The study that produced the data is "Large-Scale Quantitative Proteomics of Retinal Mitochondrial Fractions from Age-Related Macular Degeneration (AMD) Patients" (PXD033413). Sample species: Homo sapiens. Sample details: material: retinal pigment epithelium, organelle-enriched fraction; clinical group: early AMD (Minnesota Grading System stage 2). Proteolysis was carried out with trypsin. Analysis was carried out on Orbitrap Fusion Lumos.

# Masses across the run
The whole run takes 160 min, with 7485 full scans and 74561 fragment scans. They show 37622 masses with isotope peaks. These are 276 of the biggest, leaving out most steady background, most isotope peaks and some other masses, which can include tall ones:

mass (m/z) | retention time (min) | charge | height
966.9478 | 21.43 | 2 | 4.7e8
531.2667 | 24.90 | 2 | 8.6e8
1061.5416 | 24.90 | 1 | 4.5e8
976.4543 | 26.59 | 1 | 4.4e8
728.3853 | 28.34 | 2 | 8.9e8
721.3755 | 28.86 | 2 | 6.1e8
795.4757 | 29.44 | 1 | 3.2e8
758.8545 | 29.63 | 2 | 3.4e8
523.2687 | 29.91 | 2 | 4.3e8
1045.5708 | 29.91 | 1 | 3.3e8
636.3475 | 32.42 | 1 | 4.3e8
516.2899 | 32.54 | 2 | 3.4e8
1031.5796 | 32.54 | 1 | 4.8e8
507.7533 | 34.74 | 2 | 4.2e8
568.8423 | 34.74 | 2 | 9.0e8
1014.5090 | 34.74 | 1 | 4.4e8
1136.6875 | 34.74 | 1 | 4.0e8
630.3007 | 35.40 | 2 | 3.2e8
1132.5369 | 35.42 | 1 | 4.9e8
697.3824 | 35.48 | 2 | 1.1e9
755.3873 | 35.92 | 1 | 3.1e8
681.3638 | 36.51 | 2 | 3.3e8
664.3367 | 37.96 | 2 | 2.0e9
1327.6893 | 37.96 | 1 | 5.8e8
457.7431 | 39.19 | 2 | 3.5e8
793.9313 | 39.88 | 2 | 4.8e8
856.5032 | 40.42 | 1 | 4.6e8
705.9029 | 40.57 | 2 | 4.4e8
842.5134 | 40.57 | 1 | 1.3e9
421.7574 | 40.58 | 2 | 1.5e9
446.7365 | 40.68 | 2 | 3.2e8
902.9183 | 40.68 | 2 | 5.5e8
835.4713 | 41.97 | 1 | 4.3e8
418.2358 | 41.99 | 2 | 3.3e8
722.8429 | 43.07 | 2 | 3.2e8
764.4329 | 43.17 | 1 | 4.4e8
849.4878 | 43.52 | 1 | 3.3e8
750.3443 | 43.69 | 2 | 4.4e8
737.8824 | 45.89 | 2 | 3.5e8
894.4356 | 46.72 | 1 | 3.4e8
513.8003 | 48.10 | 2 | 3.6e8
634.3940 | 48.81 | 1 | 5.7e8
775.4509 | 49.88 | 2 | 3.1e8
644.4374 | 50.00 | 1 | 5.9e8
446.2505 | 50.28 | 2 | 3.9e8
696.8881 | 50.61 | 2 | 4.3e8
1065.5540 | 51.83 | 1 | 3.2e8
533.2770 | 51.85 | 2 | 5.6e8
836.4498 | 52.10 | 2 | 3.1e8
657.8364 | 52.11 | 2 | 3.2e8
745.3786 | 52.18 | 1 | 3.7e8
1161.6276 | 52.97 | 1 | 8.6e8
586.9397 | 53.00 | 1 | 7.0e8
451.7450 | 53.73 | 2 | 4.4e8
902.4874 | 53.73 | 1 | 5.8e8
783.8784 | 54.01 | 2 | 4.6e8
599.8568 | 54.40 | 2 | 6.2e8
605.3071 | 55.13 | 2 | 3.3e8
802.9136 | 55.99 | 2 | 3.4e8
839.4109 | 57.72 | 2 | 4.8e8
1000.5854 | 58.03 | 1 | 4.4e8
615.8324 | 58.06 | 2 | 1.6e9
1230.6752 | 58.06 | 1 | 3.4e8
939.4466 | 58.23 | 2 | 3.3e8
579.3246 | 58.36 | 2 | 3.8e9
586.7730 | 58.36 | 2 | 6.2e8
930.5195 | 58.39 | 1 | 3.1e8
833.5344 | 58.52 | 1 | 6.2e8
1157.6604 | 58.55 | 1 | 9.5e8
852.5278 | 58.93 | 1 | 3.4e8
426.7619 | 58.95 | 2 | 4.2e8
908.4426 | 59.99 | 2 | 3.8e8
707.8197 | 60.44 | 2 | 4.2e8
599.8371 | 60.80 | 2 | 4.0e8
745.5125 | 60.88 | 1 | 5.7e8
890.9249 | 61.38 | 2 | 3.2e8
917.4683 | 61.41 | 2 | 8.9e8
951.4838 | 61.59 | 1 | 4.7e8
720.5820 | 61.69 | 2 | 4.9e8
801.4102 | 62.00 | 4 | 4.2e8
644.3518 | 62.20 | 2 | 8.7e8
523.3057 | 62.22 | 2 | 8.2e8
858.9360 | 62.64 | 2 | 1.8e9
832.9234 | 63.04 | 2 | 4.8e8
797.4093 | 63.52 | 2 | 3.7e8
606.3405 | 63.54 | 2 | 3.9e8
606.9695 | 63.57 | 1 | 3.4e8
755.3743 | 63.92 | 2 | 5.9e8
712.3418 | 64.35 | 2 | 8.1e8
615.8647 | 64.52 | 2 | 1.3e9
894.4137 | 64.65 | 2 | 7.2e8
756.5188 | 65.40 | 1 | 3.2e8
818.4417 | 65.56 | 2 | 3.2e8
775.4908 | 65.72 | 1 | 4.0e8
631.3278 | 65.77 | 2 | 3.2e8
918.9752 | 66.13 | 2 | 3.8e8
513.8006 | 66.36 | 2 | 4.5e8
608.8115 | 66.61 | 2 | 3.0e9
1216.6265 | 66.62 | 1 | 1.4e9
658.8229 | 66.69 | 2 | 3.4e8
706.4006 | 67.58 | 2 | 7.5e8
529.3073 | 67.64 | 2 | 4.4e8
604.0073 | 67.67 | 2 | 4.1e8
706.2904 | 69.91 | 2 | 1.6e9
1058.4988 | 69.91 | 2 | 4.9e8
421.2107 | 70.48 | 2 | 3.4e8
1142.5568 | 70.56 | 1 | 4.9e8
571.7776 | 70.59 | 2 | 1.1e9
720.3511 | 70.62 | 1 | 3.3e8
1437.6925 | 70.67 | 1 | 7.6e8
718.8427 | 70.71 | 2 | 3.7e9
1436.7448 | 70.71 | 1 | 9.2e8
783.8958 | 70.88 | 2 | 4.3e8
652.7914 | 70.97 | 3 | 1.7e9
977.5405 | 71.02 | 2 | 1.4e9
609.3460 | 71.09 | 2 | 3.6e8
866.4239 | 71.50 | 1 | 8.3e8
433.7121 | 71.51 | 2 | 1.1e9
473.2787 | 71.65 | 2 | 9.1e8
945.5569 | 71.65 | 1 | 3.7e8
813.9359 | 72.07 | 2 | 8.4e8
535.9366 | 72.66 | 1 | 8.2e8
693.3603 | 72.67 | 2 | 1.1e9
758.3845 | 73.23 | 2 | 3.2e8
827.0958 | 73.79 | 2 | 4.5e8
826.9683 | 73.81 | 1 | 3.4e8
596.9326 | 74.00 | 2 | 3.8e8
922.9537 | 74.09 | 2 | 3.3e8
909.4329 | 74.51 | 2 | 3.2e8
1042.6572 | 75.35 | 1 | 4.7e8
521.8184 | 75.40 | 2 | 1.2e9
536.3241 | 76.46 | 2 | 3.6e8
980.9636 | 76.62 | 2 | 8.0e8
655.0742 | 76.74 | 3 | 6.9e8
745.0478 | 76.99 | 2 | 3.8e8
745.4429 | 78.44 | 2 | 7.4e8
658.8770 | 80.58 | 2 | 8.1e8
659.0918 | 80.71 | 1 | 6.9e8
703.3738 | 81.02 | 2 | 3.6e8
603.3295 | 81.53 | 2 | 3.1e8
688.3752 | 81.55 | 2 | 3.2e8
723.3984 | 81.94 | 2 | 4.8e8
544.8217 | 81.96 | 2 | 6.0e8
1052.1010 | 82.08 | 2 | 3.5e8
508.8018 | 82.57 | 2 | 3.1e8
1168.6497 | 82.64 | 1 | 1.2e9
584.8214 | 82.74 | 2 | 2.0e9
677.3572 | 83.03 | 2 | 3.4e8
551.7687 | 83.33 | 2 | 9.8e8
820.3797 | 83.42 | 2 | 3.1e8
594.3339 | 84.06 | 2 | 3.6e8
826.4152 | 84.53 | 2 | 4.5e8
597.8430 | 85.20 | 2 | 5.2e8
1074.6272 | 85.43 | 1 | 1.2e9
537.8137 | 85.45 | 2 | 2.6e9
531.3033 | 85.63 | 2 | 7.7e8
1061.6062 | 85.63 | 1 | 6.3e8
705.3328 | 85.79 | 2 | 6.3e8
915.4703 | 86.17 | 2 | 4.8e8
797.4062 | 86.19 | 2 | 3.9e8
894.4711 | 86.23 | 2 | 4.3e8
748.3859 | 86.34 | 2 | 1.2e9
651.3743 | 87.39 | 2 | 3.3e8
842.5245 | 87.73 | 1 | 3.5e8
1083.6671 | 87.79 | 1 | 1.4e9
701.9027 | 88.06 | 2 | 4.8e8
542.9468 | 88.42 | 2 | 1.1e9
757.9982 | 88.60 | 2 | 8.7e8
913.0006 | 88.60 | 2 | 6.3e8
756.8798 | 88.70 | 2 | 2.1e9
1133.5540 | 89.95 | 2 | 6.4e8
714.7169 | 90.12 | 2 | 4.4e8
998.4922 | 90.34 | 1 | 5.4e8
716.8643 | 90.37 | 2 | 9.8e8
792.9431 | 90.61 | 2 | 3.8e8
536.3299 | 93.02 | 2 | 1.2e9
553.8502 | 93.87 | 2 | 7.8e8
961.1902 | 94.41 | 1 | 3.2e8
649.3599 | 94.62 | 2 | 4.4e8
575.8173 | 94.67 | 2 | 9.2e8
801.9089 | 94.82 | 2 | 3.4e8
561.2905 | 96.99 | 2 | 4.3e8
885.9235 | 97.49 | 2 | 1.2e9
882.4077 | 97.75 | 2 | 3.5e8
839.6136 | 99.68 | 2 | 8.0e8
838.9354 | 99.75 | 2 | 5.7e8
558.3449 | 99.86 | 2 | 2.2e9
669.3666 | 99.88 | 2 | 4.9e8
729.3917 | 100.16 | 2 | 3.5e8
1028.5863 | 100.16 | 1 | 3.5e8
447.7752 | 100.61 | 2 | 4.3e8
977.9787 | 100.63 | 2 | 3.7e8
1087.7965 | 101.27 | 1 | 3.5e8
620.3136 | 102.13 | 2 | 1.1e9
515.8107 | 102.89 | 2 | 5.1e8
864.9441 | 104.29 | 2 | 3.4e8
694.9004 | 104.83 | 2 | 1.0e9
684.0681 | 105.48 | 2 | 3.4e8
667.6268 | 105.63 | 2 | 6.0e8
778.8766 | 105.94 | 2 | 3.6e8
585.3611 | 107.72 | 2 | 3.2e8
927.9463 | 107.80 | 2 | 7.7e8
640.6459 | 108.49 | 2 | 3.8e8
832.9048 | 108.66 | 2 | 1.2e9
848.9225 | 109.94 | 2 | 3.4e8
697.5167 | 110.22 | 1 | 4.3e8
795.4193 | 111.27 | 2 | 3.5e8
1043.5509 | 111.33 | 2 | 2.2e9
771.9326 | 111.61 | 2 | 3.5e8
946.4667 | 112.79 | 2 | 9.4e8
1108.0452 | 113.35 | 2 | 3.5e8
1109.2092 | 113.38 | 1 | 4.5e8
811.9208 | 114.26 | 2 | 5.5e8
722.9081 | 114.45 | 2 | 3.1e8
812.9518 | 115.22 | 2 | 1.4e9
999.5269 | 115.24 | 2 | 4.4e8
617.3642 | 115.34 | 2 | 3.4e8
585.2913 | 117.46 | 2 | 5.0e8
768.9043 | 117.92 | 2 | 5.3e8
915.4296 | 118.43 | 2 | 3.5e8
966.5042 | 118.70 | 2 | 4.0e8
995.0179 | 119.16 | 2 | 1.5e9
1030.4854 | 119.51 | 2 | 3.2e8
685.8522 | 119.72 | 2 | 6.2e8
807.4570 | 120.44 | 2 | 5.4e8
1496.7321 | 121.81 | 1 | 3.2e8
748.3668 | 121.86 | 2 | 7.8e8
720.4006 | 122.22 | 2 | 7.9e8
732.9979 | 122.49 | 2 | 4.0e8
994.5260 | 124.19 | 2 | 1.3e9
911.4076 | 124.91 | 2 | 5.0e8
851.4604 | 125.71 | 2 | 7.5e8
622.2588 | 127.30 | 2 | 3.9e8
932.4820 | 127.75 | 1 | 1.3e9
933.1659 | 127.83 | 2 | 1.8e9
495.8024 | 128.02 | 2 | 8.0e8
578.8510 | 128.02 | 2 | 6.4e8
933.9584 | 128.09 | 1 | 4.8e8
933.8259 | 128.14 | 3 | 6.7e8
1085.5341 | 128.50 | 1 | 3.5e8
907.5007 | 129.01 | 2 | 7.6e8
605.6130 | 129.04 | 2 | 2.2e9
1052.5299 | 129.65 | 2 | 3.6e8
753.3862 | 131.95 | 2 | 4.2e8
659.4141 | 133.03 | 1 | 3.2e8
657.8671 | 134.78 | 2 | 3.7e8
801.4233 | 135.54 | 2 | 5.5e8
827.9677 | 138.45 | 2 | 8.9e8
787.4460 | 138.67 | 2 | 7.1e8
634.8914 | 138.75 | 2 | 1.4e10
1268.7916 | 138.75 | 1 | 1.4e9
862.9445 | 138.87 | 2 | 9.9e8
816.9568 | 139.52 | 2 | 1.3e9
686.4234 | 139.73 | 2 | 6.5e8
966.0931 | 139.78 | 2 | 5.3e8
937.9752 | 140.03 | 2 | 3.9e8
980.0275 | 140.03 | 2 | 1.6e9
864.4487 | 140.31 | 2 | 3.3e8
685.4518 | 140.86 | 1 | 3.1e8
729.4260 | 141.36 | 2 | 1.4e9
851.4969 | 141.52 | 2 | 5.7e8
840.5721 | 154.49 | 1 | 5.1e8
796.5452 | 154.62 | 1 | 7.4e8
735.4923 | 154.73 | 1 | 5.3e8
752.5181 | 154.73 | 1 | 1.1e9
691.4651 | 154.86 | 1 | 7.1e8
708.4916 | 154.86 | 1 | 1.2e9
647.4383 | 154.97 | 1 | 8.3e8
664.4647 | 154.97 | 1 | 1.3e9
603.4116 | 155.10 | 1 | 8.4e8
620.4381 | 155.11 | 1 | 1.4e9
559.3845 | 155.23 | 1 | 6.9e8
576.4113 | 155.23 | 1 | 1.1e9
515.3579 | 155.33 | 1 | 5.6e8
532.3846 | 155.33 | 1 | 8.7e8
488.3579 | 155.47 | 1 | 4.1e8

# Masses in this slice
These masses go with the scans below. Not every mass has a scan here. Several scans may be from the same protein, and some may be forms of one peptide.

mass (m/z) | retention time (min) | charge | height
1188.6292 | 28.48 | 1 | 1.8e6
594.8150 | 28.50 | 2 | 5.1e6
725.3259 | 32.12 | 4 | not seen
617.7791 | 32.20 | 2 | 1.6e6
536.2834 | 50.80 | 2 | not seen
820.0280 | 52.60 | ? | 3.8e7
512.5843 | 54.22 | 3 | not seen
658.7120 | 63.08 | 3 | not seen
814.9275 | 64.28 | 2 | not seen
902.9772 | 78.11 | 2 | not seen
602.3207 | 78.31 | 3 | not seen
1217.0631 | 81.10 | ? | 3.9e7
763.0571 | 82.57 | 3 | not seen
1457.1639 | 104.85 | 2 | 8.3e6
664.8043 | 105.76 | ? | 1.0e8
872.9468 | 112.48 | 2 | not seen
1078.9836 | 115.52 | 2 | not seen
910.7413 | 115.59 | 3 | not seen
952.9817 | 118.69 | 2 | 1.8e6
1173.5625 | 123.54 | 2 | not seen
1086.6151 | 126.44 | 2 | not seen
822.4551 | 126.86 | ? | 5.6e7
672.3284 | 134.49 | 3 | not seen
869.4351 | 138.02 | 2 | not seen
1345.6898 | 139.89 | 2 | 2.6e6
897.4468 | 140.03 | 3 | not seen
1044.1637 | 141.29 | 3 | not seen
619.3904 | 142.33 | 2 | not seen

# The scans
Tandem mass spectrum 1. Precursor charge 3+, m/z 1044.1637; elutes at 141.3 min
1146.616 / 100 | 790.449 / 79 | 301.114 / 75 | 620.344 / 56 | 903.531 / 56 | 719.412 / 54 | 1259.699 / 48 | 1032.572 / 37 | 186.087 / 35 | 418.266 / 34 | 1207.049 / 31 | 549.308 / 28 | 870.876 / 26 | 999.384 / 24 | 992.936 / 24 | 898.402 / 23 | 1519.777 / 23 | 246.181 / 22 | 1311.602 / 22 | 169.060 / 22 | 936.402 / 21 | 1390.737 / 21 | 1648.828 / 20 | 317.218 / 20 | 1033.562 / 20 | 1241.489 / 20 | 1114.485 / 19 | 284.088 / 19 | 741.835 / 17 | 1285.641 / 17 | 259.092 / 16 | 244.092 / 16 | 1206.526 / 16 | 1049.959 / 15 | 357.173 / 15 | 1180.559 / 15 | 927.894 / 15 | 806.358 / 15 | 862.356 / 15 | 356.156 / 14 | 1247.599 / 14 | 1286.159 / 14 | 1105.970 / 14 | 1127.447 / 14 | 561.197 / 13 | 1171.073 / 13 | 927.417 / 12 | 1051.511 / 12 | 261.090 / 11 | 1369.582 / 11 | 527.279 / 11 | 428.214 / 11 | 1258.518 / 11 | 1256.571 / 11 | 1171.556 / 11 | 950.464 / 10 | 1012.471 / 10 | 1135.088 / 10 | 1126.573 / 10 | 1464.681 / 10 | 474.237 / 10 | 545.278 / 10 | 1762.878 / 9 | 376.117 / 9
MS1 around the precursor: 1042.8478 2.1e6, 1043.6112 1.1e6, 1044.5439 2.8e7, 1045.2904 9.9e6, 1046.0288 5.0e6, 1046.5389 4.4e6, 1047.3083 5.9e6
Peptide call: GQDMETEAHQNKLEEMINELAVAMTAVK (confidence 0.99)
Peaks accounted for: y2 (246.181); y3 (317.218); y4 (418.266); y5 (549.308); y6 (620.344); y7 (719.412); y8 (790.449); y9 (903.531); y10 (1032.572); y11 (1146.616); y12 (1259.699); y13 (1390.737); y14 (1519.777); y15 (1648.828); y20²⁺ (1135.088); y23²⁺ (1285.641); b2 (186.087); b3 (301.114); b5 (561.197); b9 (999.384); b10 (1127.447); b11 (1241.489); b12 (1369.582); b13²⁺ (741.835); b14²⁺ (806.358); b15²⁺ (870.876); b16²⁺ (936.402); b17²⁺ (992.936); b18²⁺ (1049.959); b19²⁺ (1114.485); y20-NH3²⁺ (1126.573); b2-NH3 (169.060); b3-NH3 (284.088); b15-NH3²⁺ (862.356); b16-NH3²⁺ (927.894); b19-NH3²⁺ (1105.970); int. QD (244.092); int. EE (259.092); int. ME (261.090); int. DME (376.117); int. NELA (428.214)

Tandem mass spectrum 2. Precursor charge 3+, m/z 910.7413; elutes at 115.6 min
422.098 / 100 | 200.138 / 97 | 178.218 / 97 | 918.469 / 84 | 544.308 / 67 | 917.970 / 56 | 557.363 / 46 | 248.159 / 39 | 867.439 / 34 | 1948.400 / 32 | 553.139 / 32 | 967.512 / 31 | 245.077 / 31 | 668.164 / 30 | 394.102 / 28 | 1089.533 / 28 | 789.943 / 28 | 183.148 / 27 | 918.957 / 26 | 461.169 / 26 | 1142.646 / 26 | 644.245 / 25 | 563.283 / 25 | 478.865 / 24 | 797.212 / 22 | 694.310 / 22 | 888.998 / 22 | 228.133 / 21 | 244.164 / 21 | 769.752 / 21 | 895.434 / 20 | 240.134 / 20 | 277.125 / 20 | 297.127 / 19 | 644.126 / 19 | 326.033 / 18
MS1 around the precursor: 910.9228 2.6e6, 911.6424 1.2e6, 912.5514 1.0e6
Peptide call: C[Pyro-carbamidomethyl]DYMDEVTYGELEKEEAQPIVTK (confidence 0.40)
Peaks accounted for: y2 (248.159); y5 (557.363); y10 (1142.646); y15²⁺ (867.439); y16²⁺ (917.970); y17²⁺ (967.512); y19²⁺ (1089.533); b3 (422.098); b4 (553.139); b5 (668.164); b6 (797.212); a3 (394.102); y16²⁺ iso1 (918.469)

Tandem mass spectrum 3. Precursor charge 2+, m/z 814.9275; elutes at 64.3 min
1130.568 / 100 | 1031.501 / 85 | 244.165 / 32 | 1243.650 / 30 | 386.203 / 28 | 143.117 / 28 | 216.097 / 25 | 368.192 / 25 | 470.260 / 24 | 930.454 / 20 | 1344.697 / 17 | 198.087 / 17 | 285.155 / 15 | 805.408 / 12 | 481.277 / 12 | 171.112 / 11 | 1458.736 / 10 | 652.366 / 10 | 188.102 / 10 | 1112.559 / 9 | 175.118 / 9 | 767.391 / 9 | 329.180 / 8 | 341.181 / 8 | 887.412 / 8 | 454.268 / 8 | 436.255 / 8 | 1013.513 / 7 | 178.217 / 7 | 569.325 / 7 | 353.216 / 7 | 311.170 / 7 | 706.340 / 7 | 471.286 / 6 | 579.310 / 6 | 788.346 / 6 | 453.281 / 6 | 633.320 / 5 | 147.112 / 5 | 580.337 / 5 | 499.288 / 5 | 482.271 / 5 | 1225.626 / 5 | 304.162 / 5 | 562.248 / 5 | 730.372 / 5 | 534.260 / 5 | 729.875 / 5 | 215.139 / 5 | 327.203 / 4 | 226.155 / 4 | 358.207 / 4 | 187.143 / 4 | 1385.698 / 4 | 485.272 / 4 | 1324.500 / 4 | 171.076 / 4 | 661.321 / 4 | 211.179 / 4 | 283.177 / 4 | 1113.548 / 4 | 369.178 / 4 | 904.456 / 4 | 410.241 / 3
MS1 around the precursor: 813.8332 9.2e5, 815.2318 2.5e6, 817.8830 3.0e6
Peptide call: unknown

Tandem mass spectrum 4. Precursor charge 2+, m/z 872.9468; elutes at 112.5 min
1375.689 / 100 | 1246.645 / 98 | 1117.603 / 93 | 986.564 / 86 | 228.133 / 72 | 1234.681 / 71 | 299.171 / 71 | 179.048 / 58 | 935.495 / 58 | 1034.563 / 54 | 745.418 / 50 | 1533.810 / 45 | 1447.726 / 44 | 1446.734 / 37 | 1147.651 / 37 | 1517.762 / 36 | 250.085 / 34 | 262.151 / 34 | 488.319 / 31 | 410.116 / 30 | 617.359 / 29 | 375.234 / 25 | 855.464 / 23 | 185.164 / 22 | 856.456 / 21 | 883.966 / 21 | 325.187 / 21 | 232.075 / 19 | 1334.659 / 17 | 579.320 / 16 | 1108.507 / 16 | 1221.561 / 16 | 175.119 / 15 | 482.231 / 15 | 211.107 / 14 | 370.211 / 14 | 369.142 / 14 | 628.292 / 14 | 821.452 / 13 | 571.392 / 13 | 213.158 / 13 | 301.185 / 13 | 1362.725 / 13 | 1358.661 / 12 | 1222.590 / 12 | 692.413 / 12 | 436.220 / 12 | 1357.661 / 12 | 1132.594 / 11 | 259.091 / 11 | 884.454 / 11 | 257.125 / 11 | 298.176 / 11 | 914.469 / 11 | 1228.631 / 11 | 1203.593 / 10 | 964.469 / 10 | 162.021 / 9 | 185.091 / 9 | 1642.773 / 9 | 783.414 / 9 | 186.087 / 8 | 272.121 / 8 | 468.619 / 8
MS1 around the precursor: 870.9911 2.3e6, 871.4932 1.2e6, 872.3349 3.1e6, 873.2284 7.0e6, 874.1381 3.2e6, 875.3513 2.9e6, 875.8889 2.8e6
Peptide call: LNAAEEMLQQELLSR (confidence 0.99)
Peaks accounted for: y1 (175.119); y2 (262.151); y3 (375.234); y4 (488.319); y5 (617.359); y6 (745.418); y8 (986.564); y9 (1117.603); y10 (1246.645); y11 (1375.689); y12 (1446.734); y13 (1517.762); b2 (228.133); b3 (299.171); b4 (370.211); b6 (628.292); y7-H2O (855.464); y7-NH3 (856.456); y10-H2O (1228.631); y11-NH3 (1358.661); b2-NH3 (211.107); int. NA (186.087); int. QQ (257.125); int. EE (259.091); y12 iso1 (1447.726)

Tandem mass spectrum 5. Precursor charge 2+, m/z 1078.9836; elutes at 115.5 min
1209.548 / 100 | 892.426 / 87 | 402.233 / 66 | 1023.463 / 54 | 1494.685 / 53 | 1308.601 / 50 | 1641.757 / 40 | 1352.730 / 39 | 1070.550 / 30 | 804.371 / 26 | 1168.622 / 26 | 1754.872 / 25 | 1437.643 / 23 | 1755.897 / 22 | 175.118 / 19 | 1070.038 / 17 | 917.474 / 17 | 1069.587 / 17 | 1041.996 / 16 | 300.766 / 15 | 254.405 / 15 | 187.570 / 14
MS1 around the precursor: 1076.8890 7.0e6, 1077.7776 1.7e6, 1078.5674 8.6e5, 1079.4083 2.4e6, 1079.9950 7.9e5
Peptide call: LGQGC[Carbamidomethyl]FGEVWMGTWNGTTR (confidence 0.90)
Peaks accounted for: y1 (175.118); y8 (892.426); y9 (1023.463); y10 (1209.548); y11 (1308.601); y12 (1437.643); y13 (1494.685); y14 (1641.757)

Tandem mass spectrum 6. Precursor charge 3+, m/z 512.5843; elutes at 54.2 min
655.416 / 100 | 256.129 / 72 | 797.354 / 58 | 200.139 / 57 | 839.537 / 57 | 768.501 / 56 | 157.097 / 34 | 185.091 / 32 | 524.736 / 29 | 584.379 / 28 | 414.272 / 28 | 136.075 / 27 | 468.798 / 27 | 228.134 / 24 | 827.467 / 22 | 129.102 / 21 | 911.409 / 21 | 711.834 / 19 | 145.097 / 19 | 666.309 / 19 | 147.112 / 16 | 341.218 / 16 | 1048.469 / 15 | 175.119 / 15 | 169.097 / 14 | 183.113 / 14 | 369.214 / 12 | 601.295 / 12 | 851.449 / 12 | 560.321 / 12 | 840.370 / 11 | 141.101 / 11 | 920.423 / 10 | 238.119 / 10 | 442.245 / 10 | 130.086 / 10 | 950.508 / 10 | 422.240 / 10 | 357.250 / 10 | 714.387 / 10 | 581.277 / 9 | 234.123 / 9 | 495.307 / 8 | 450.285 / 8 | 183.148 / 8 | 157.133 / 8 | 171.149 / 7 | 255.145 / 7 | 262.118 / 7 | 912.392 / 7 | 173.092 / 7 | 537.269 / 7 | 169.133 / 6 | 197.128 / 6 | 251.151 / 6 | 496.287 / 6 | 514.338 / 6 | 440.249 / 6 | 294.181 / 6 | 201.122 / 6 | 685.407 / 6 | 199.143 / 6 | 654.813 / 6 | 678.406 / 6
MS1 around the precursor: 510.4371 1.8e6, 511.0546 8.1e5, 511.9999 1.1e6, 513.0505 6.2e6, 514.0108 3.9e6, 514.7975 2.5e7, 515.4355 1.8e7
Peptide call: INFLHADC[Carbamidomethyl]DKFR (confidence 0.99)
Peaks accounted for: y1 (175.119); y3 (450.285); y6 (840.370); y7 (911.409); y8 (1048.469); y8²⁺ (524.736); y9²⁺ (581.277); y10²⁺ (654.813); y11²⁺ (711.834); b2 (228.134); a2 (200.139)

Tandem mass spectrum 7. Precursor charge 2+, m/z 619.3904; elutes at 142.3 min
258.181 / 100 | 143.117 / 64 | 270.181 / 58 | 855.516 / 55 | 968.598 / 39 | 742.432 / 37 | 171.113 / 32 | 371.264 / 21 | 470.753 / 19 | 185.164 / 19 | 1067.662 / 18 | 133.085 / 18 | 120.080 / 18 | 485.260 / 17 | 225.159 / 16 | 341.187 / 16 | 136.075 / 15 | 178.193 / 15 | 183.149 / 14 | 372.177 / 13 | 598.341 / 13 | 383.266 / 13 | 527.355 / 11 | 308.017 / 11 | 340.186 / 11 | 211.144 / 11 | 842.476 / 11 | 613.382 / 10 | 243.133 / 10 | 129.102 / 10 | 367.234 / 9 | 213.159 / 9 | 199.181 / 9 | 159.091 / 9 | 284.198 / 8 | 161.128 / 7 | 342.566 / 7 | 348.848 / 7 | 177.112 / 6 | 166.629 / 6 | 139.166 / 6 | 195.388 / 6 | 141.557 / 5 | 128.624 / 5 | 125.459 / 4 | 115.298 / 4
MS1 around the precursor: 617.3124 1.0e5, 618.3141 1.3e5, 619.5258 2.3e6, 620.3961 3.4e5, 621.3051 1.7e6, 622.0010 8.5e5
Peptide call: no confident match

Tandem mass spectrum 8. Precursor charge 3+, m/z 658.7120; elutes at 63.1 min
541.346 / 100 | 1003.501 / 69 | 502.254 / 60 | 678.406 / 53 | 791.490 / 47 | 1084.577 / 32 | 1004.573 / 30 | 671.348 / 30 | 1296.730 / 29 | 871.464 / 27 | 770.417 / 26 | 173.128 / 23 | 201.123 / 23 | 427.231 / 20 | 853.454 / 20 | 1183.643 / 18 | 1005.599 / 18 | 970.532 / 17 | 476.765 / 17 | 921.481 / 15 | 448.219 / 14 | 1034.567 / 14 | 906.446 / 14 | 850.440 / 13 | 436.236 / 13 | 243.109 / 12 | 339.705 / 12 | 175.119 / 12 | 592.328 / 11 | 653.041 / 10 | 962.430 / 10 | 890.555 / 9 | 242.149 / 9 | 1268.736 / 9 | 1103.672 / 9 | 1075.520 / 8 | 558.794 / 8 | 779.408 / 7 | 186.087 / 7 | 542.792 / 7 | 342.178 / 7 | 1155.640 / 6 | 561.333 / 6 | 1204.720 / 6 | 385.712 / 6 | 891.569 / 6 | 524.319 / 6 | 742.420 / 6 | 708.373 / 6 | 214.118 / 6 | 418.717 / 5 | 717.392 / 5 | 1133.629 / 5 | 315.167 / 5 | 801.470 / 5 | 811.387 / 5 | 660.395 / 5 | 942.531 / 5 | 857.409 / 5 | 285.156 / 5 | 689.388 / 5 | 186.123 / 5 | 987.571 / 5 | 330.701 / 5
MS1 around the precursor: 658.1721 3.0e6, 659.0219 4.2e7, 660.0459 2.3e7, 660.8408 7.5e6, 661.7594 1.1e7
Peptide call: RLEGTNVTVNVLHPGIVR (confidence 0.99)
Peaks accounted for: y1 (175.119); y5 (541.346); y6 (678.406); y6²⁺ (339.705); y7 (791.490); y8 (890.555); y10 (1103.672); y11 (1204.720); b6 (671.348); b7 (770.417); b7²⁺ (385.712); b8 (871.464); b8²⁺ (436.236); b9 (970.532); b10 (1084.577); b10²⁺ (542.792); b11 (1183.643); b11²⁺ (592.328); b12 (1296.730); b13²⁺ (717.392); y5-NH3 (524.319); y9-NH3 (987.571); b8-H2O (853.454); b8-H2O²⁺ (427.231); b9-H2O²⁺ (476.765); a7 (742.420); a12 (1268.736); precursor-NH3³⁺ (653.041); int. VT-CO (173.128); int. NV-CO (186.123); int. VT (201.123); int. NV (214.118); int. TNV (315.167)

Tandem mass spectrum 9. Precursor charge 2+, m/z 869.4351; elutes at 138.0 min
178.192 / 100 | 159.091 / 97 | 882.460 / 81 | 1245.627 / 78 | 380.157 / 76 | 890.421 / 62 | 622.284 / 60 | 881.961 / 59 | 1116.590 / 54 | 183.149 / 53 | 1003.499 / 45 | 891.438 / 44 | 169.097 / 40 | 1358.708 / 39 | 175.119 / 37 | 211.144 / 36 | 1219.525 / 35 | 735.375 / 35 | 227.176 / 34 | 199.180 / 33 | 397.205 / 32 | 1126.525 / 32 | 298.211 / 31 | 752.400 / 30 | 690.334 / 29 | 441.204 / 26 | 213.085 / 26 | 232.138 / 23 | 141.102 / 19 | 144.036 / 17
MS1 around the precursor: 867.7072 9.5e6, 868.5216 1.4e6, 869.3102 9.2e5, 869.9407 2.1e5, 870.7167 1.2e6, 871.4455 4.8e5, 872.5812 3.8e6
Peptide call: [Acetyl]-AEHLELLAEMPMVGR (confidence 0.99)
Peaks accounted for: y1 (175.119); y2 (232.138); y6 (690.334); y8 (890.421); y9 (1003.499); y10 (1116.590); y11 (1245.627); y12 (1358.708); b3 (380.157); b5 (622.284); b6 (735.375); int. LLA (298.211)

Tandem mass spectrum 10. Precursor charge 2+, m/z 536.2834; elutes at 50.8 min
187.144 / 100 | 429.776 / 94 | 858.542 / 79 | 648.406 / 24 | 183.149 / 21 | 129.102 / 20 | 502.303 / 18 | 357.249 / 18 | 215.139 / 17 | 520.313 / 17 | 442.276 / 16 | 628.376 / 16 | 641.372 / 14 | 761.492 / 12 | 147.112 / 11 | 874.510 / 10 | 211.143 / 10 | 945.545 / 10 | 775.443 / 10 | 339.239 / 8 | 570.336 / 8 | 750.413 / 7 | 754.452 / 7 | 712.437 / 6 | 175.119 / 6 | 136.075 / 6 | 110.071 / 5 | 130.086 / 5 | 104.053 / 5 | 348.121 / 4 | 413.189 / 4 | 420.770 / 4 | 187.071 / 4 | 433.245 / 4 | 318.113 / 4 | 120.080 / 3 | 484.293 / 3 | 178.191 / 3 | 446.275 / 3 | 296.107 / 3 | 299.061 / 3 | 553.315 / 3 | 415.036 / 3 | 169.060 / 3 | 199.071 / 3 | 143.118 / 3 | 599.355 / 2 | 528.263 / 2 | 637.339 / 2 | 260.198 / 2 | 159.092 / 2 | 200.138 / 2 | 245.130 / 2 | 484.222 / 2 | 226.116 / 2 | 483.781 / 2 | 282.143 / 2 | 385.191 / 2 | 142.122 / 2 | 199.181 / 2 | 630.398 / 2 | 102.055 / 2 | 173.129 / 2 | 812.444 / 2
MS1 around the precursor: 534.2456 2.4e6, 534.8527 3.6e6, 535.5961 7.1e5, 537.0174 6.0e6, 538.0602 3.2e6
Peptide call: EGMLAQPLGR (confidence 0.90)
Peaks accounted for: y1 (175.119); y4 (442.276); y5 (570.336); y6 (641.372); y7 (754.452); b2 (187.071); b3 (318.113); b2-H2O (169.060); b4-H2O (413.189); b5-H2O (484.222); a1 (102.055); immonium M (104.053)
Probably co-isolated: TIPIKYPLK (2+, m/z 536.84): y1 (147.112); b2 (215.139); y2 (260.198); y3 (357.249); y4 (520.313); y5 (648.406); y6 (761.492); y7 (858.542)

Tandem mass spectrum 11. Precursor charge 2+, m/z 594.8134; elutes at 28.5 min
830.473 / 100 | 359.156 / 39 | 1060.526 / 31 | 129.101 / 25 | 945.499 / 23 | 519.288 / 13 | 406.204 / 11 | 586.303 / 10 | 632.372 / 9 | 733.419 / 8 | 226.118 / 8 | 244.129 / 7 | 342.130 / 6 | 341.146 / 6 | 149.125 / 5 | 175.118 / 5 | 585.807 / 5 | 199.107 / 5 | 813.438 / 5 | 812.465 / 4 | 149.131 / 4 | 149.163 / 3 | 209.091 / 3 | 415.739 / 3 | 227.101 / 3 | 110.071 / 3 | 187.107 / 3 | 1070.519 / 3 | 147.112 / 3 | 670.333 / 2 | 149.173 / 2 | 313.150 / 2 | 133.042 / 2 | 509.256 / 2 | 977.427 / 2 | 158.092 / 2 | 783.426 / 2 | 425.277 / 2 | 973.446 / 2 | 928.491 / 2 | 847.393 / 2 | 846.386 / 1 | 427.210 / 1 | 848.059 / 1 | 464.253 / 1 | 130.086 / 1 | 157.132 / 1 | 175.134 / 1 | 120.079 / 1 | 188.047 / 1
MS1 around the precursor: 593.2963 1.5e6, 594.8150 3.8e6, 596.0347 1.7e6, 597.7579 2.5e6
Peptide call: KDDPTLLSSGR (confidence 0.99)
Peaks accounted for: y1 (175.118); y4 (406.204); y5 (519.288); y6 (632.372); y7 (733.419); y8 (830.473); y8²⁺ (415.739); y9 (945.499); y10 (1060.526); b2 (244.129); b3 (359.156); b6 (670.333); b7 (783.426); y1-NH3 (158.092); y8-H2O (812.465); y8-NH3 (813.438); b2-H2O (226.118); b2-NH3 (227.101); b3-H2O (341.146); b3-NH3 (342.130); precursor-H2O²⁺ (585.807); precursor-NH3²⁺ (586.303); int. PT (199.107); int. PTLL (425.277)

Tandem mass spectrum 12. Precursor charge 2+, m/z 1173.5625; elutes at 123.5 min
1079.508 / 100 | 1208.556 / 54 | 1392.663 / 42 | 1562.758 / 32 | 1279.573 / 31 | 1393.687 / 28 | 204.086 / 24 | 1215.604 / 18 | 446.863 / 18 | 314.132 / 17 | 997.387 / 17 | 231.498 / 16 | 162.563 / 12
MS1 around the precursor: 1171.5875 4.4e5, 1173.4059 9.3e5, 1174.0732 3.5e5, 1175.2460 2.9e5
Peptide call: EVPTDGNAGLLAEPQIAMFC[Carbamidomethyl]GR (confidence 0.60)
Peaks accounted for: y9 (1079.508); y10 (1208.556); y11 (1279.573); y12 (1392.663); y14 (1562.758); int. PTD (314.132)

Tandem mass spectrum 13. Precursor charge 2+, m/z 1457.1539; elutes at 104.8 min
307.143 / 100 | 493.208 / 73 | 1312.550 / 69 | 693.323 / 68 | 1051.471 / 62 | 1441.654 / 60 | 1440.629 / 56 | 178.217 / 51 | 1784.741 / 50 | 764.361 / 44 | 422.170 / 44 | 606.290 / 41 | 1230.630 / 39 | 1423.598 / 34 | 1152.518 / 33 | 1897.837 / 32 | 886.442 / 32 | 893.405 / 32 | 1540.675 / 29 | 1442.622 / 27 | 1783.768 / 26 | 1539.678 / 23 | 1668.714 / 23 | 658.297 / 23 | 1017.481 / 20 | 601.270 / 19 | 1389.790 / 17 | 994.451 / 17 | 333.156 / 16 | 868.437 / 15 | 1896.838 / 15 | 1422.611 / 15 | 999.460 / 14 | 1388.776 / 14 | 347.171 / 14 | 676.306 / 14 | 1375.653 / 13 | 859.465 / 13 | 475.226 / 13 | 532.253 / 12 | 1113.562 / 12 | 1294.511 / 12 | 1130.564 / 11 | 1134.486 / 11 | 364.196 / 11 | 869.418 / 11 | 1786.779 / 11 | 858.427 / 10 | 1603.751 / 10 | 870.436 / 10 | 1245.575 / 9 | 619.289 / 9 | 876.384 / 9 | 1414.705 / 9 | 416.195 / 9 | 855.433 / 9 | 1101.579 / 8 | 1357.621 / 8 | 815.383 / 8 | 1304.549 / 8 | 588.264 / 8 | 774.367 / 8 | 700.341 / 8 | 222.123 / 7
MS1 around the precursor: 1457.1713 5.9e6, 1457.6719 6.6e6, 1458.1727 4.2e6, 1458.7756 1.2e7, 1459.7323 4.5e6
Peptide call: AAFGQGSGPIMLDEVQC[Carbamidomethyl]TGTEASLADC[Carbamidomethyl]K (confidence 0.99)
Peaks accounted for: y2 (307.143); y3 (422.170); y4 (493.208); y5 (606.290); y6 (693.323); y7 (764.361); y8 (893.405); y9 (994.451); y10 (1051.471); y11 (1152.518); y12 (1312.550); y14 (1539.678); y15 (1668.714); y17 (1896.838); b4 (347.171); b5 (475.226); b6 (532.253); b7 (619.289); b8 (676.306); b10 (886.442); b11 (1017.481); b12 (1130.564); y8-NH3 (876.384); y13-H2O (1422.611); y13-NH3 (1423.598); b7-H2O (601.270); b8-H2O (658.297); b10-H2O (868.437); b10-NH3 (869.418); b11-H2O (999.460); b14-NH3 (1357.621); int. FGQ (333.156); y14 iso1 (1540.675); y17 iso1 (1897.837)

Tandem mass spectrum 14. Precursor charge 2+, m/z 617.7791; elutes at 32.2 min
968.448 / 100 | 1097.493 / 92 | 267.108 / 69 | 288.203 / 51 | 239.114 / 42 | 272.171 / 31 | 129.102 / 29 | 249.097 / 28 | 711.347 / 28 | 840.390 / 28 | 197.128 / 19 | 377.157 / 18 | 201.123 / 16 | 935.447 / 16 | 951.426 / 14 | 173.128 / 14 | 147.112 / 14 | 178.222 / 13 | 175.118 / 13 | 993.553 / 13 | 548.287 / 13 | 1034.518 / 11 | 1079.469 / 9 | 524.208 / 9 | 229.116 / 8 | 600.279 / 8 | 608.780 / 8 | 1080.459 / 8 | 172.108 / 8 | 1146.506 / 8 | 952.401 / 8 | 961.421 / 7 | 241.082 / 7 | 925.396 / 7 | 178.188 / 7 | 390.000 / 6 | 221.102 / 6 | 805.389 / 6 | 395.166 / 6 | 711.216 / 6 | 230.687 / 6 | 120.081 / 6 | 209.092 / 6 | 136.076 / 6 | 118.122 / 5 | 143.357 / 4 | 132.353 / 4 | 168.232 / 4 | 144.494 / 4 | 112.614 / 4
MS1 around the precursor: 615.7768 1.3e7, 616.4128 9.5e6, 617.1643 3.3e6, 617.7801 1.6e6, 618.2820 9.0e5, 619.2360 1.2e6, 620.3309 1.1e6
Peptide call: HEQEYME[Methyl]VR (confidence 0.50); else HEQEYMEVR[Methyl] (confidence 0.30)
Peaks accounted for (best match): y1 (175.118); y4 (548.287); y5 (711.347); y6 (840.390); y7 (968.448); y8 (1097.493); b2 (267.108); b3 (395.166); b4 (524.208); y7-NH3 (951.426); y8-NH3 (1080.459); b2-H2O (249.097); b3-H2O (377.157); a2 (239.114); immonium Y (136.076)

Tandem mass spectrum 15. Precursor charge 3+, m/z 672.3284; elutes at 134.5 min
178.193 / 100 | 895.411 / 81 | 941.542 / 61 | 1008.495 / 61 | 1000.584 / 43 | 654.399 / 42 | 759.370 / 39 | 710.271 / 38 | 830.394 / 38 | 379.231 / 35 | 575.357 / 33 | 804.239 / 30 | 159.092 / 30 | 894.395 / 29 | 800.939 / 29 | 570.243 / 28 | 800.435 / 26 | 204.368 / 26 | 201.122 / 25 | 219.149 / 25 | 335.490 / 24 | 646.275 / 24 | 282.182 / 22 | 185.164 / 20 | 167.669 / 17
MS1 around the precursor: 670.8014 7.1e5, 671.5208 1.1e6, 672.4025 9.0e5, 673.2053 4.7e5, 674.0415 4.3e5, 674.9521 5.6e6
Peptide call: VAHMMPDILLALTDDM[Oxidation]GR (confidence 0.90)
Peaks accounted for: y6 (710.271); y8 (894.395); b5 (570.243); b8 (895.411); b9 (1008.495); y6-CH4SO (646.275); y8-CH4SO (830.394)

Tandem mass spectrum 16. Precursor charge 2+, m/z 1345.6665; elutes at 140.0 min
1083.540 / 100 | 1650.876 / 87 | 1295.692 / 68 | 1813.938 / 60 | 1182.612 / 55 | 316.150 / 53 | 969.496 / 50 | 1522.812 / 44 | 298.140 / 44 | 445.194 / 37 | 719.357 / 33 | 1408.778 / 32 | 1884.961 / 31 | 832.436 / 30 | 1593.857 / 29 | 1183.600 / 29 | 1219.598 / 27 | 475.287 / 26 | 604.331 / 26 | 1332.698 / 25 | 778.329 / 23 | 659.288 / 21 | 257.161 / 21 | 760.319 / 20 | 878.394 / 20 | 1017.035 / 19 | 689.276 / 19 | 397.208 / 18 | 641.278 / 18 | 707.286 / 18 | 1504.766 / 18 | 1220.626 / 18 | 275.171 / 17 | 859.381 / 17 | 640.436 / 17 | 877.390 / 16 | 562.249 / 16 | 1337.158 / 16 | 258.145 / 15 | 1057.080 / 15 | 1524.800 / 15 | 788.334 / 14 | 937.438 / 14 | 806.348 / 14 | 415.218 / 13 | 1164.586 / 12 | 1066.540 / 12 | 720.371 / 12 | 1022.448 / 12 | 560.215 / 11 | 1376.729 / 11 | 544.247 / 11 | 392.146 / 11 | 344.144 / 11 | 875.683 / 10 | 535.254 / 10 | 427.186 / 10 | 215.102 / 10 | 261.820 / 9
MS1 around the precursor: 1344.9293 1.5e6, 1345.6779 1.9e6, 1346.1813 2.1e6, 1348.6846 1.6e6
Peptide call: VDTVEDFAYGANILVNHLDESLQK (confidence 0.99)
Peaks accounted for: y2 (275.171); y4 (475.287); y5 (604.331); y6 (719.357); y7 (832.436); y8 (969.496); y9 (1083.540); y10 (1182.612); y11 (1295.692); y12 (1408.778); y13 (1522.812); y14 (1593.857); y15 (1650.876); y16 (1813.938); y17 (1884.961); b2 (215.102); b3 (316.150); b4 (415.218); b6 (659.288); b7 (806.348); b8 (877.390); y2-H2O (257.161); y2-NH3 (258.145); y10-H2O (1164.586); b3-H2O (298.140); b4-H2O (397.208); b6-H2O (641.278); b8-H2O (859.381); b9-H2O (1022.448); precursor-NH3²⁺ (1337.158); int. VED (344.144); int. EDF (392.146); int. DTVE (445.194)

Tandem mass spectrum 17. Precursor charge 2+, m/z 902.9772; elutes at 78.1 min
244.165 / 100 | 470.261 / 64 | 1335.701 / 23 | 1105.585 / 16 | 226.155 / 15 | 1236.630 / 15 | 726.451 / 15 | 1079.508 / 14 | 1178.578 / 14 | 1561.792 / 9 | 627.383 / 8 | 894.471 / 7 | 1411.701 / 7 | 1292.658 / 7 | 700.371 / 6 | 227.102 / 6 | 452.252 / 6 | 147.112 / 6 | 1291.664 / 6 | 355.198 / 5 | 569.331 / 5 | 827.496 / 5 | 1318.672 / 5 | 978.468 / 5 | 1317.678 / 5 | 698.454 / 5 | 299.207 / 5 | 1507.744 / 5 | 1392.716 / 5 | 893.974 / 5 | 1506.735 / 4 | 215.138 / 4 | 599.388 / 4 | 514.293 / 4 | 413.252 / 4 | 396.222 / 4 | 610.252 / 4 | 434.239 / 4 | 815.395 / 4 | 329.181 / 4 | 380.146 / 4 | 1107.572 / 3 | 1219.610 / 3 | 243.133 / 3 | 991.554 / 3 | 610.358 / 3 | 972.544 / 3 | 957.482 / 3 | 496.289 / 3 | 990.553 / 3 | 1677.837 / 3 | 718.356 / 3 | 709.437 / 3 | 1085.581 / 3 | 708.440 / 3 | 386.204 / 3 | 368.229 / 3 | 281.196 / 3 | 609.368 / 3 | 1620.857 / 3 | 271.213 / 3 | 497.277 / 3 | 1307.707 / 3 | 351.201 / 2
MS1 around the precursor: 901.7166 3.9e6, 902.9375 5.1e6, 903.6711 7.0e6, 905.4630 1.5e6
Peptide call: KGINTLVTYDMVPEPK (confidence 0.99)
Peaks accounted for: y1 (147.112); y2 (244.165); y4 (470.261); y5 (569.331); y6 (700.371); y7 (815.395); y8 (978.468); y9 (1079.508); y10 (1178.578); y11 (1291.664); y12 (1392.716); y13 (1506.735); b3 (299.207); b4 (413.252); b5 (514.293); b6 (627.383); b7 (726.451); b8 (827.496); b9 (990.553); b10 (1105.585); b11 (1236.630); b12 (1335.701); b14 (1561.792); y2-H2O (226.155); y3-H2O (355.198); y4-H2O (452.252); b3-H2O (281.196); b4-NH3 (396.222); b5-H2O (496.289); b5-NH3 (497.277); b6-H2O (609.368); b6-NH3 (610.358); b7-H2O (708.440); b9-H2O (972.544); b11-NH3 (1219.610); b12-H2O (1317.678); b12-NH3 (1318.672); a3 (271.213); a6 (599.388); a7 (698.454); a12 (1307.707); precursor-H2O²⁺ (893.974); precursor-NH3²⁺ (894.471); int. TL (215.138); int. PE (227.102); int. INT (329.181); int. TYD (380.146); int. GINT (386.204); b9 iso1 (991.554); y11 iso1 (1292.658); y13 iso1 (1507.744)

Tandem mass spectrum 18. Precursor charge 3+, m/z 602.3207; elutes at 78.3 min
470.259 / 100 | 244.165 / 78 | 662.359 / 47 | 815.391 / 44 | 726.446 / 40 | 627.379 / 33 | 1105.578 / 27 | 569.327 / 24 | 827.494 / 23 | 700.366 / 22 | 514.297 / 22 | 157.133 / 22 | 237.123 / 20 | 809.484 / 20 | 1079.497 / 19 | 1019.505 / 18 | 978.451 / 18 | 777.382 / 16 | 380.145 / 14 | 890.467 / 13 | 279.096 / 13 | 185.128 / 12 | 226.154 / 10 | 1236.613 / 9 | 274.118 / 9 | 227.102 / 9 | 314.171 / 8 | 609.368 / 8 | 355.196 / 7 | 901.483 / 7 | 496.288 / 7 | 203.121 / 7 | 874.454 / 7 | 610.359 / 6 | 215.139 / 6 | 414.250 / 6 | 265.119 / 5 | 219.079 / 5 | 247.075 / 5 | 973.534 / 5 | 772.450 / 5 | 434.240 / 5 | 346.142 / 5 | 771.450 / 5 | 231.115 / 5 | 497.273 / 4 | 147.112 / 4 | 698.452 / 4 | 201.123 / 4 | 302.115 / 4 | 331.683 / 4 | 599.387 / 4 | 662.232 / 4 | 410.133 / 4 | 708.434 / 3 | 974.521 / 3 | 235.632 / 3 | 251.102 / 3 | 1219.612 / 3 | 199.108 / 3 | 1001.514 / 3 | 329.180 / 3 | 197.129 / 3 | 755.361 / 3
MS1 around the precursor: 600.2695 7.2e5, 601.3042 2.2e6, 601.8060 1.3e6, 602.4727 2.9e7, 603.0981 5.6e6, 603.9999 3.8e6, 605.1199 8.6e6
Same neutral mass as scan 17, at another charge and at about the same time. The peaks in common include that scan's y1, y2, y4, y5, y6, y7, y8 and y9.
Peptide call: KGINTLVTYDMVPEPK (confidence 0.99)
Peaks accounted for: y1 (147.112); y2 (244.165); y4 (470.259); y4²⁺ (235.632); y5 (569.327); y6 (700.366); y7 (815.391); y8 (978.451); y9 (1079.497); b5 (514.297); b6 (627.379); b7 (726.446); b8 (827.494); b8²⁺ (414.250); b10 (1105.578); b11 (1236.613); y2-H2O (226.154); y3-H2O (355.196); b5-H2O (496.288); b5-NH3 (497.273); b6-H2O (609.368); b6-NH3 (610.359); b7-H2O (708.434); b8-H2O (809.484); b9-NH3 (973.534); b11-NH3 (1219.612); a6 (599.387); a7 (698.452); int. VP (197.129); int. PE-CO (199.108); int. VT (201.123); int. MV-CO (203.121); int. TL (215.139); int. DM-CO (219.079); int. PE (227.102); int. MV (231.115); int. TY-CO (237.123); int. DM (247.075); int. YD-CO (251.102); int. TY (265.119); int. YD (279.096); int. INT (329.180); int. DMV (346.142); int. TYD (380.145); int. YDM (410.133)

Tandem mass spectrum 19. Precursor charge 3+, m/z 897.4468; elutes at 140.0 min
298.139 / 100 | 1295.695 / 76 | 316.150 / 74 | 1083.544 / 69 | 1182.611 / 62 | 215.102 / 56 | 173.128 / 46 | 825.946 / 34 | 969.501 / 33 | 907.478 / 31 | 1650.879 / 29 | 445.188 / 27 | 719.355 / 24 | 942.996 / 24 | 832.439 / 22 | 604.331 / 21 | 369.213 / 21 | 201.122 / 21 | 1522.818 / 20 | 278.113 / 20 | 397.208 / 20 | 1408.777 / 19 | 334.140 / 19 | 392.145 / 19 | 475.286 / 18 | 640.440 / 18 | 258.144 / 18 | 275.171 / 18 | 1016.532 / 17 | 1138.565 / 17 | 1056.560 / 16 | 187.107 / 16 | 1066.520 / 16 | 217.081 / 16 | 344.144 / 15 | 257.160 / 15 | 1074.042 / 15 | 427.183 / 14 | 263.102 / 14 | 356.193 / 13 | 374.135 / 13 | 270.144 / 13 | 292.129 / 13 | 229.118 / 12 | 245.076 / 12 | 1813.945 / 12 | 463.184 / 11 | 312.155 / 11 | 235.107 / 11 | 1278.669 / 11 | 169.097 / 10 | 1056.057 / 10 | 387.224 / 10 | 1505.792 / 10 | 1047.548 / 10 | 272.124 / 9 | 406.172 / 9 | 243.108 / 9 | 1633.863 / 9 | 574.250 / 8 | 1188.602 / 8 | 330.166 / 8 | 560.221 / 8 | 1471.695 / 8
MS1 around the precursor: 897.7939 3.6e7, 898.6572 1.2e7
Same neutral mass as scan 16, in a different charge state and at about the same time. The peaks in common include that scan's y8, y9, y10, y11, y12, y13, y15 and y16.
Peptide call: VDTVEDFAYGANILVNHLDESLQK (confidence 0.99)
Peaks accounted for: y2 (275.171); y4 (475.286); y5 (604.331); y6 (719.355); y7 (832.439); y8 (969.501); y9 (1083.544); y10 (1182.611); y11 (1295.695); y12 (1408.777); y13 (1522.818); y15 (1650.879); y15²⁺ (825.946); y16 (1813.945); y16²⁺ (907.478); y17²⁺ (942.996); y18²⁺ (1016.532); y19²⁺ (1074.042); y20²⁺ (1138.565); b2 (215.102); b3 (316.150); y2-H2O (257.160); y2-NH3 (258.144); y9-NH3 (1066.520); y11-NH3 (1278.669); y13-NH3 (1505.792); y15-NH3 (1633.863); b3-H2O (298.139); b4-H2O (397.208); a2 (187.107); int. TV-CO (173.128); int. TV (201.122); int. DT (217.081); int. VE (229.118); int. AY (235.107); int. GAN (243.108); int. ED (245.076); int. DF (263.102); int. AYG (292.129); int. TVE-H2O (312.155); int. TVE (330.166); int. DFA (334.140); int. VED (344.144); int. GANI (356.193); int. EDF-H2O (374.135); int. EDF (392.145); int. YGAN (406.172); int. EDFA (463.184)

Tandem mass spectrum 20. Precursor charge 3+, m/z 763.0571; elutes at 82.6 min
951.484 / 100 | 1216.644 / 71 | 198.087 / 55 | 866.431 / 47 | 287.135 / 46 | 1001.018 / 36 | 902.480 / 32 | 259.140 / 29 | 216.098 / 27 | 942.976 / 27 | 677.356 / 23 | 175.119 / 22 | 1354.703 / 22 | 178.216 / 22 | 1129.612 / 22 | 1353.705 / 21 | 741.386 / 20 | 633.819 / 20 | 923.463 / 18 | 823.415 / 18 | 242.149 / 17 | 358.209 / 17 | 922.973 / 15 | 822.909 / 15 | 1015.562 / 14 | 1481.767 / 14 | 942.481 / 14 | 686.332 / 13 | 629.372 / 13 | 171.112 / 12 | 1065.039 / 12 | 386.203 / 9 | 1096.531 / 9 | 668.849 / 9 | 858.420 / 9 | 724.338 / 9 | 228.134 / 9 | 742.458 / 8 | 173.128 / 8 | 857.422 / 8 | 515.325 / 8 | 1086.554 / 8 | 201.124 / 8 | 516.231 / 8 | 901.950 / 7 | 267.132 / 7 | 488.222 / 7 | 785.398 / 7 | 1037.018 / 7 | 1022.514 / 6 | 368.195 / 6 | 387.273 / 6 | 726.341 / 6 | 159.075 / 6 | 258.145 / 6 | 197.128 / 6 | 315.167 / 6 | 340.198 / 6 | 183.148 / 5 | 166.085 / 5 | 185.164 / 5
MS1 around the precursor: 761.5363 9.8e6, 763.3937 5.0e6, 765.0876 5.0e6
Peptide call: ASGAVGLSYGAHSNLC[Carbamidomethyl]INQLVR (confidence 0.99)
Peaks accounted for: y1 (175.119); y3 (387.273); y4 (515.325); y5 (629.372); y6 (742.458); y7 (902.480); y8 (1015.562); y9 (1129.612); y10 (1216.644); y11 (1353.705); y11²⁺ (677.356); y13 (1481.767); y13²⁺ (741.386); y14²⁺ (822.909); y15²⁺ (866.431); y16²⁺ (922.973); y17²⁺ (951.484); y18²⁺ (1001.018); y20²⁺ (1065.039); b2 (159.075); b3 (216.098); b4 (287.135); b5 (386.203); y11-NH3²⁺ (668.849); y15-H2O²⁺ (857.422); y17-H2O²⁺ (942.481); y17-NH3²⁺ (942.976); b3-H2O (198.087); b5-H2O (368.195); a4 (259.140); a5 (358.209); int. AV (171.112); int. LS-CO (173.128); int. LS (201.124); int. NL (228.134); int. QL (242.149); int. GLS (258.145); int. SNL (315.167); y14²⁺ iso1 (823.415); y11 iso1 (1354.703)

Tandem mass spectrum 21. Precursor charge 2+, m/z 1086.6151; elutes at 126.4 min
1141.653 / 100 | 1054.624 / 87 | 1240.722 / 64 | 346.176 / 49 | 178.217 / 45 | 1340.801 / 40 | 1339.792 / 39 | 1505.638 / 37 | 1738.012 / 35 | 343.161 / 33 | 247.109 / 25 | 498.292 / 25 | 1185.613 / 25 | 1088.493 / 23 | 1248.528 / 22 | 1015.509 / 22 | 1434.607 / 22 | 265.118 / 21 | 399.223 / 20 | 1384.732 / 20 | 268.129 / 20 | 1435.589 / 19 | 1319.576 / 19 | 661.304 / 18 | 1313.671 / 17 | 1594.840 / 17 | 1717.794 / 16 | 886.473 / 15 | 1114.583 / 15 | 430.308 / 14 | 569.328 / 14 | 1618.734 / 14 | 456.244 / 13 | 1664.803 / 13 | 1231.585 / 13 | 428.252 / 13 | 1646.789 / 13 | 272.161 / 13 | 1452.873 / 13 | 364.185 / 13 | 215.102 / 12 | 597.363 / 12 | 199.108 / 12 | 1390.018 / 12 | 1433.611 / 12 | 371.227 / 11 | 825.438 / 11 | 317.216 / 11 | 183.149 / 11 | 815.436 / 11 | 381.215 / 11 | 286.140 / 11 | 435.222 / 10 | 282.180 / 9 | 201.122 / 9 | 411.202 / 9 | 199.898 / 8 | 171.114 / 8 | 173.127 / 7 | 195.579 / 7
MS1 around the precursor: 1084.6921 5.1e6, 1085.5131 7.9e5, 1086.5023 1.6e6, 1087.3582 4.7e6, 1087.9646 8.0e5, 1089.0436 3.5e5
Peptide call: YTVAPTSLVVSPGQQTLLGLK (confidence 0.99)
Peaks accounted for: y3 (317.216); y10 (1054.624); y11 (1141.653); y12 (1240.722); y13 (1339.792); y14 (1452.873); y17 (1738.012); b2 (265.118); b3 (364.185); b4 (435.222); b2-H2O (247.109); b3-H2O (346.176); b8-H2O (815.436); int. PTS-H2O (268.129); int. TVA (272.161); int. PTS (286.140); int. PTSL (399.223); int. PTSLV (498.292); int. PTSLVV (597.363); y13 iso1 (1340.801)

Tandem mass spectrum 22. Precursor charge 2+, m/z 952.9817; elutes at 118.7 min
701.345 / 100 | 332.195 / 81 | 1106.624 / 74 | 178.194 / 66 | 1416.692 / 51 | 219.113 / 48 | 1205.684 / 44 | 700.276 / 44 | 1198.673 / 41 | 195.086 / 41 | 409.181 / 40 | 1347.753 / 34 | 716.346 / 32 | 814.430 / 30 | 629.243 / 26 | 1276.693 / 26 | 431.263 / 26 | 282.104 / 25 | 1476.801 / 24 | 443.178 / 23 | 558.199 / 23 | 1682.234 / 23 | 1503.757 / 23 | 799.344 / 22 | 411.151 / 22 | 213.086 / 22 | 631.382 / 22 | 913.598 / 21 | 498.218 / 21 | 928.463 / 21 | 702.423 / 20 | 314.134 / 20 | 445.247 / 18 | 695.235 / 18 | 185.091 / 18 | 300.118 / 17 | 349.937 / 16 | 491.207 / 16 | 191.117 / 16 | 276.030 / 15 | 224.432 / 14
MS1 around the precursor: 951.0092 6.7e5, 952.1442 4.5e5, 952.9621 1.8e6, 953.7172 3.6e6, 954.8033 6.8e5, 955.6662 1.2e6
Peptide call: DPSEEAAVLQYASLVGQK (confidence 0.99)
Peaks accounted for: y3 (332.195); y4 (431.263); y6 (631.382); y7 (702.423); y10 (1106.624); y11 (1205.684); y13 (1347.753); y14 (1476.801); b2 (213.086); b3 (300.118); b5 (558.199); b6 (629.243); b7 (700.276); b8 (799.344); b3-H2O (282.104); b4-H2O (411.151); a2 (185.091); int. PSE (314.134); int. PSEE (443.178)

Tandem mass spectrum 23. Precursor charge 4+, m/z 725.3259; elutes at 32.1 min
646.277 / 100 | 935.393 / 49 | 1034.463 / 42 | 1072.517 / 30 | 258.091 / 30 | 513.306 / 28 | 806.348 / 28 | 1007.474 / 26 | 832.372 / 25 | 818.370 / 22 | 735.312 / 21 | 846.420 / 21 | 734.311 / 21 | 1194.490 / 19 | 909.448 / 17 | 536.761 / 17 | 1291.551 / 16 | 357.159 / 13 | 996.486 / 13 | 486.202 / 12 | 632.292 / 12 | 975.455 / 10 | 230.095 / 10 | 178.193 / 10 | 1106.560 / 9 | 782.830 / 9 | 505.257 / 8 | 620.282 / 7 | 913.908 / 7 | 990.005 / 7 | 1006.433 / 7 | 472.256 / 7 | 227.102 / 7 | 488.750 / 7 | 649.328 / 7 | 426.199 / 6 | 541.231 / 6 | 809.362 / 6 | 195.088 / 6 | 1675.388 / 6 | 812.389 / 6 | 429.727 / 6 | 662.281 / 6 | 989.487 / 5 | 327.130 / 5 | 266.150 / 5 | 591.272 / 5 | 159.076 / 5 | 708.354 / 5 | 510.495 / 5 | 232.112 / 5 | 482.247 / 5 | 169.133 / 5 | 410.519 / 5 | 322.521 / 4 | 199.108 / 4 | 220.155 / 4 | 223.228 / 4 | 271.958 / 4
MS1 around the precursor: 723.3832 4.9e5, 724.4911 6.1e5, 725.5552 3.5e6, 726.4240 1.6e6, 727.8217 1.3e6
Peptide call: YGEGGHYHAHVDSGPVYPETIC[Carbamidomethyl]SHTK (confidence 0.90)
Peaks accounted for: y4 (472.256); y5 (632.292); y7 (846.420); y8 (975.455); y9 (1072.517); y9²⁺ (536.761); y21³⁺ (812.389); b12²⁺ (662.281); b14²⁺ (734.311); b15²⁺ (782.830); b16²⁺ (832.372); b17²⁺ (913.908)
Probably co-isolated: SAPC[Carbamidomethyl]VEADDAVC[Carbamidomethyl]R (2+, m/z 725.31): b2 (159.076); y4 (505.257); y5 (620.282); y6 (735.312); y7 (806.348); y8 (935.393); y9 (1034.463); y10 (1194.490); y11 (1291.551)

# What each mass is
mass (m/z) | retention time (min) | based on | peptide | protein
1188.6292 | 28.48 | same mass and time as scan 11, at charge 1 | KDDPTLLSSGR | PCMT1
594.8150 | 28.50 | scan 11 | KDDPTLLSSGR | PCMT1
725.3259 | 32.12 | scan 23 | YGEGGHYHAHVDSGPVYPETIC[Carbamidomethyl]SHTK | P4HTM
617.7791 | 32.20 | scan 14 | HEQEYME[Methyl]VR (uncertain) | TMED2, if the peptide is right
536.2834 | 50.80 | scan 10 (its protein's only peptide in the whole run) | EGMLAQPLGR | HSD17B14 (rests on one peptide)
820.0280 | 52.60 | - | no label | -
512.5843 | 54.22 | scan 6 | INFLHADC[Carbamidomethyl]DKFR | ERP44
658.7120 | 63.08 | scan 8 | RLEGTNVTVNVLHPGIVR | RDH14
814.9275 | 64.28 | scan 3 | no label | -
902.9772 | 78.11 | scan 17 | KGINTLVTYDMVPEPK | COX5A
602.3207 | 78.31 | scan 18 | KGINTLVTYDMVPEPK | COX5A
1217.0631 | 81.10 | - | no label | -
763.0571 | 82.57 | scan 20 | ASGAVGLSYGAHSNLC[Carbamidomethyl]INQLVR | IVD
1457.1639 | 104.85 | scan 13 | AAFGQGSGPIMLDEVQC[Carbamidomethyl]TGTEASLADC[Carbamidomethyl]K | LGALS3BP
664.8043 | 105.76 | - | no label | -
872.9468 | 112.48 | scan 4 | LNAAEEMLQQELLSR | PPFIBP2
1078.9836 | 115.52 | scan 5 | LGQGC[Carbamidomethyl]FGEVWMGTWNGTTR | SRC
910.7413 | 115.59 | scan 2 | C[Pyro-carbamidomethyl]DYMDEVTYGELEKEEAQPIVTK (only a guess) | HNRNPUL2, if the peptide is right
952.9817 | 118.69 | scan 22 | DPSEEAAVLQYASLVGQK | ATE1
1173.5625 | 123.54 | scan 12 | EVPTDGNAGLLAEPQIAMFC[Carbamidomethyl]GR (uncertain) | APP, if the peptide is right
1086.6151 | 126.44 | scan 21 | YTVAPTSLVVSPGQQTLLGLK | TMEM209
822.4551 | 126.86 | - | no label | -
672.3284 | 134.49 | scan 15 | VAHMMPDILLALTDDM[Oxidation]GR | LRAT
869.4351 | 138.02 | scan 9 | [Acetyl]-AEHLELLAEMPMVGR | PPP1R16A
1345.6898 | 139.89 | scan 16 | VDTVEDFAYGANILVNHLDESLQK | LRAT
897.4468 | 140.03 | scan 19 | VDTVEDFAYGANILVNHLDESLQK | LRAT
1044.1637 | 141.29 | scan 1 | GQDMETEAHQNKLEEMINELAVAMTAVK | TMED2
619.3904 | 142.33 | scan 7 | no label | -

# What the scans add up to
- Scans 15, 16 and 19: 2 peptides of Lecithin retinol acyltransferase (LRAT, O95237). These scans cover residues 70-87 and 110-133 of its 230 residues.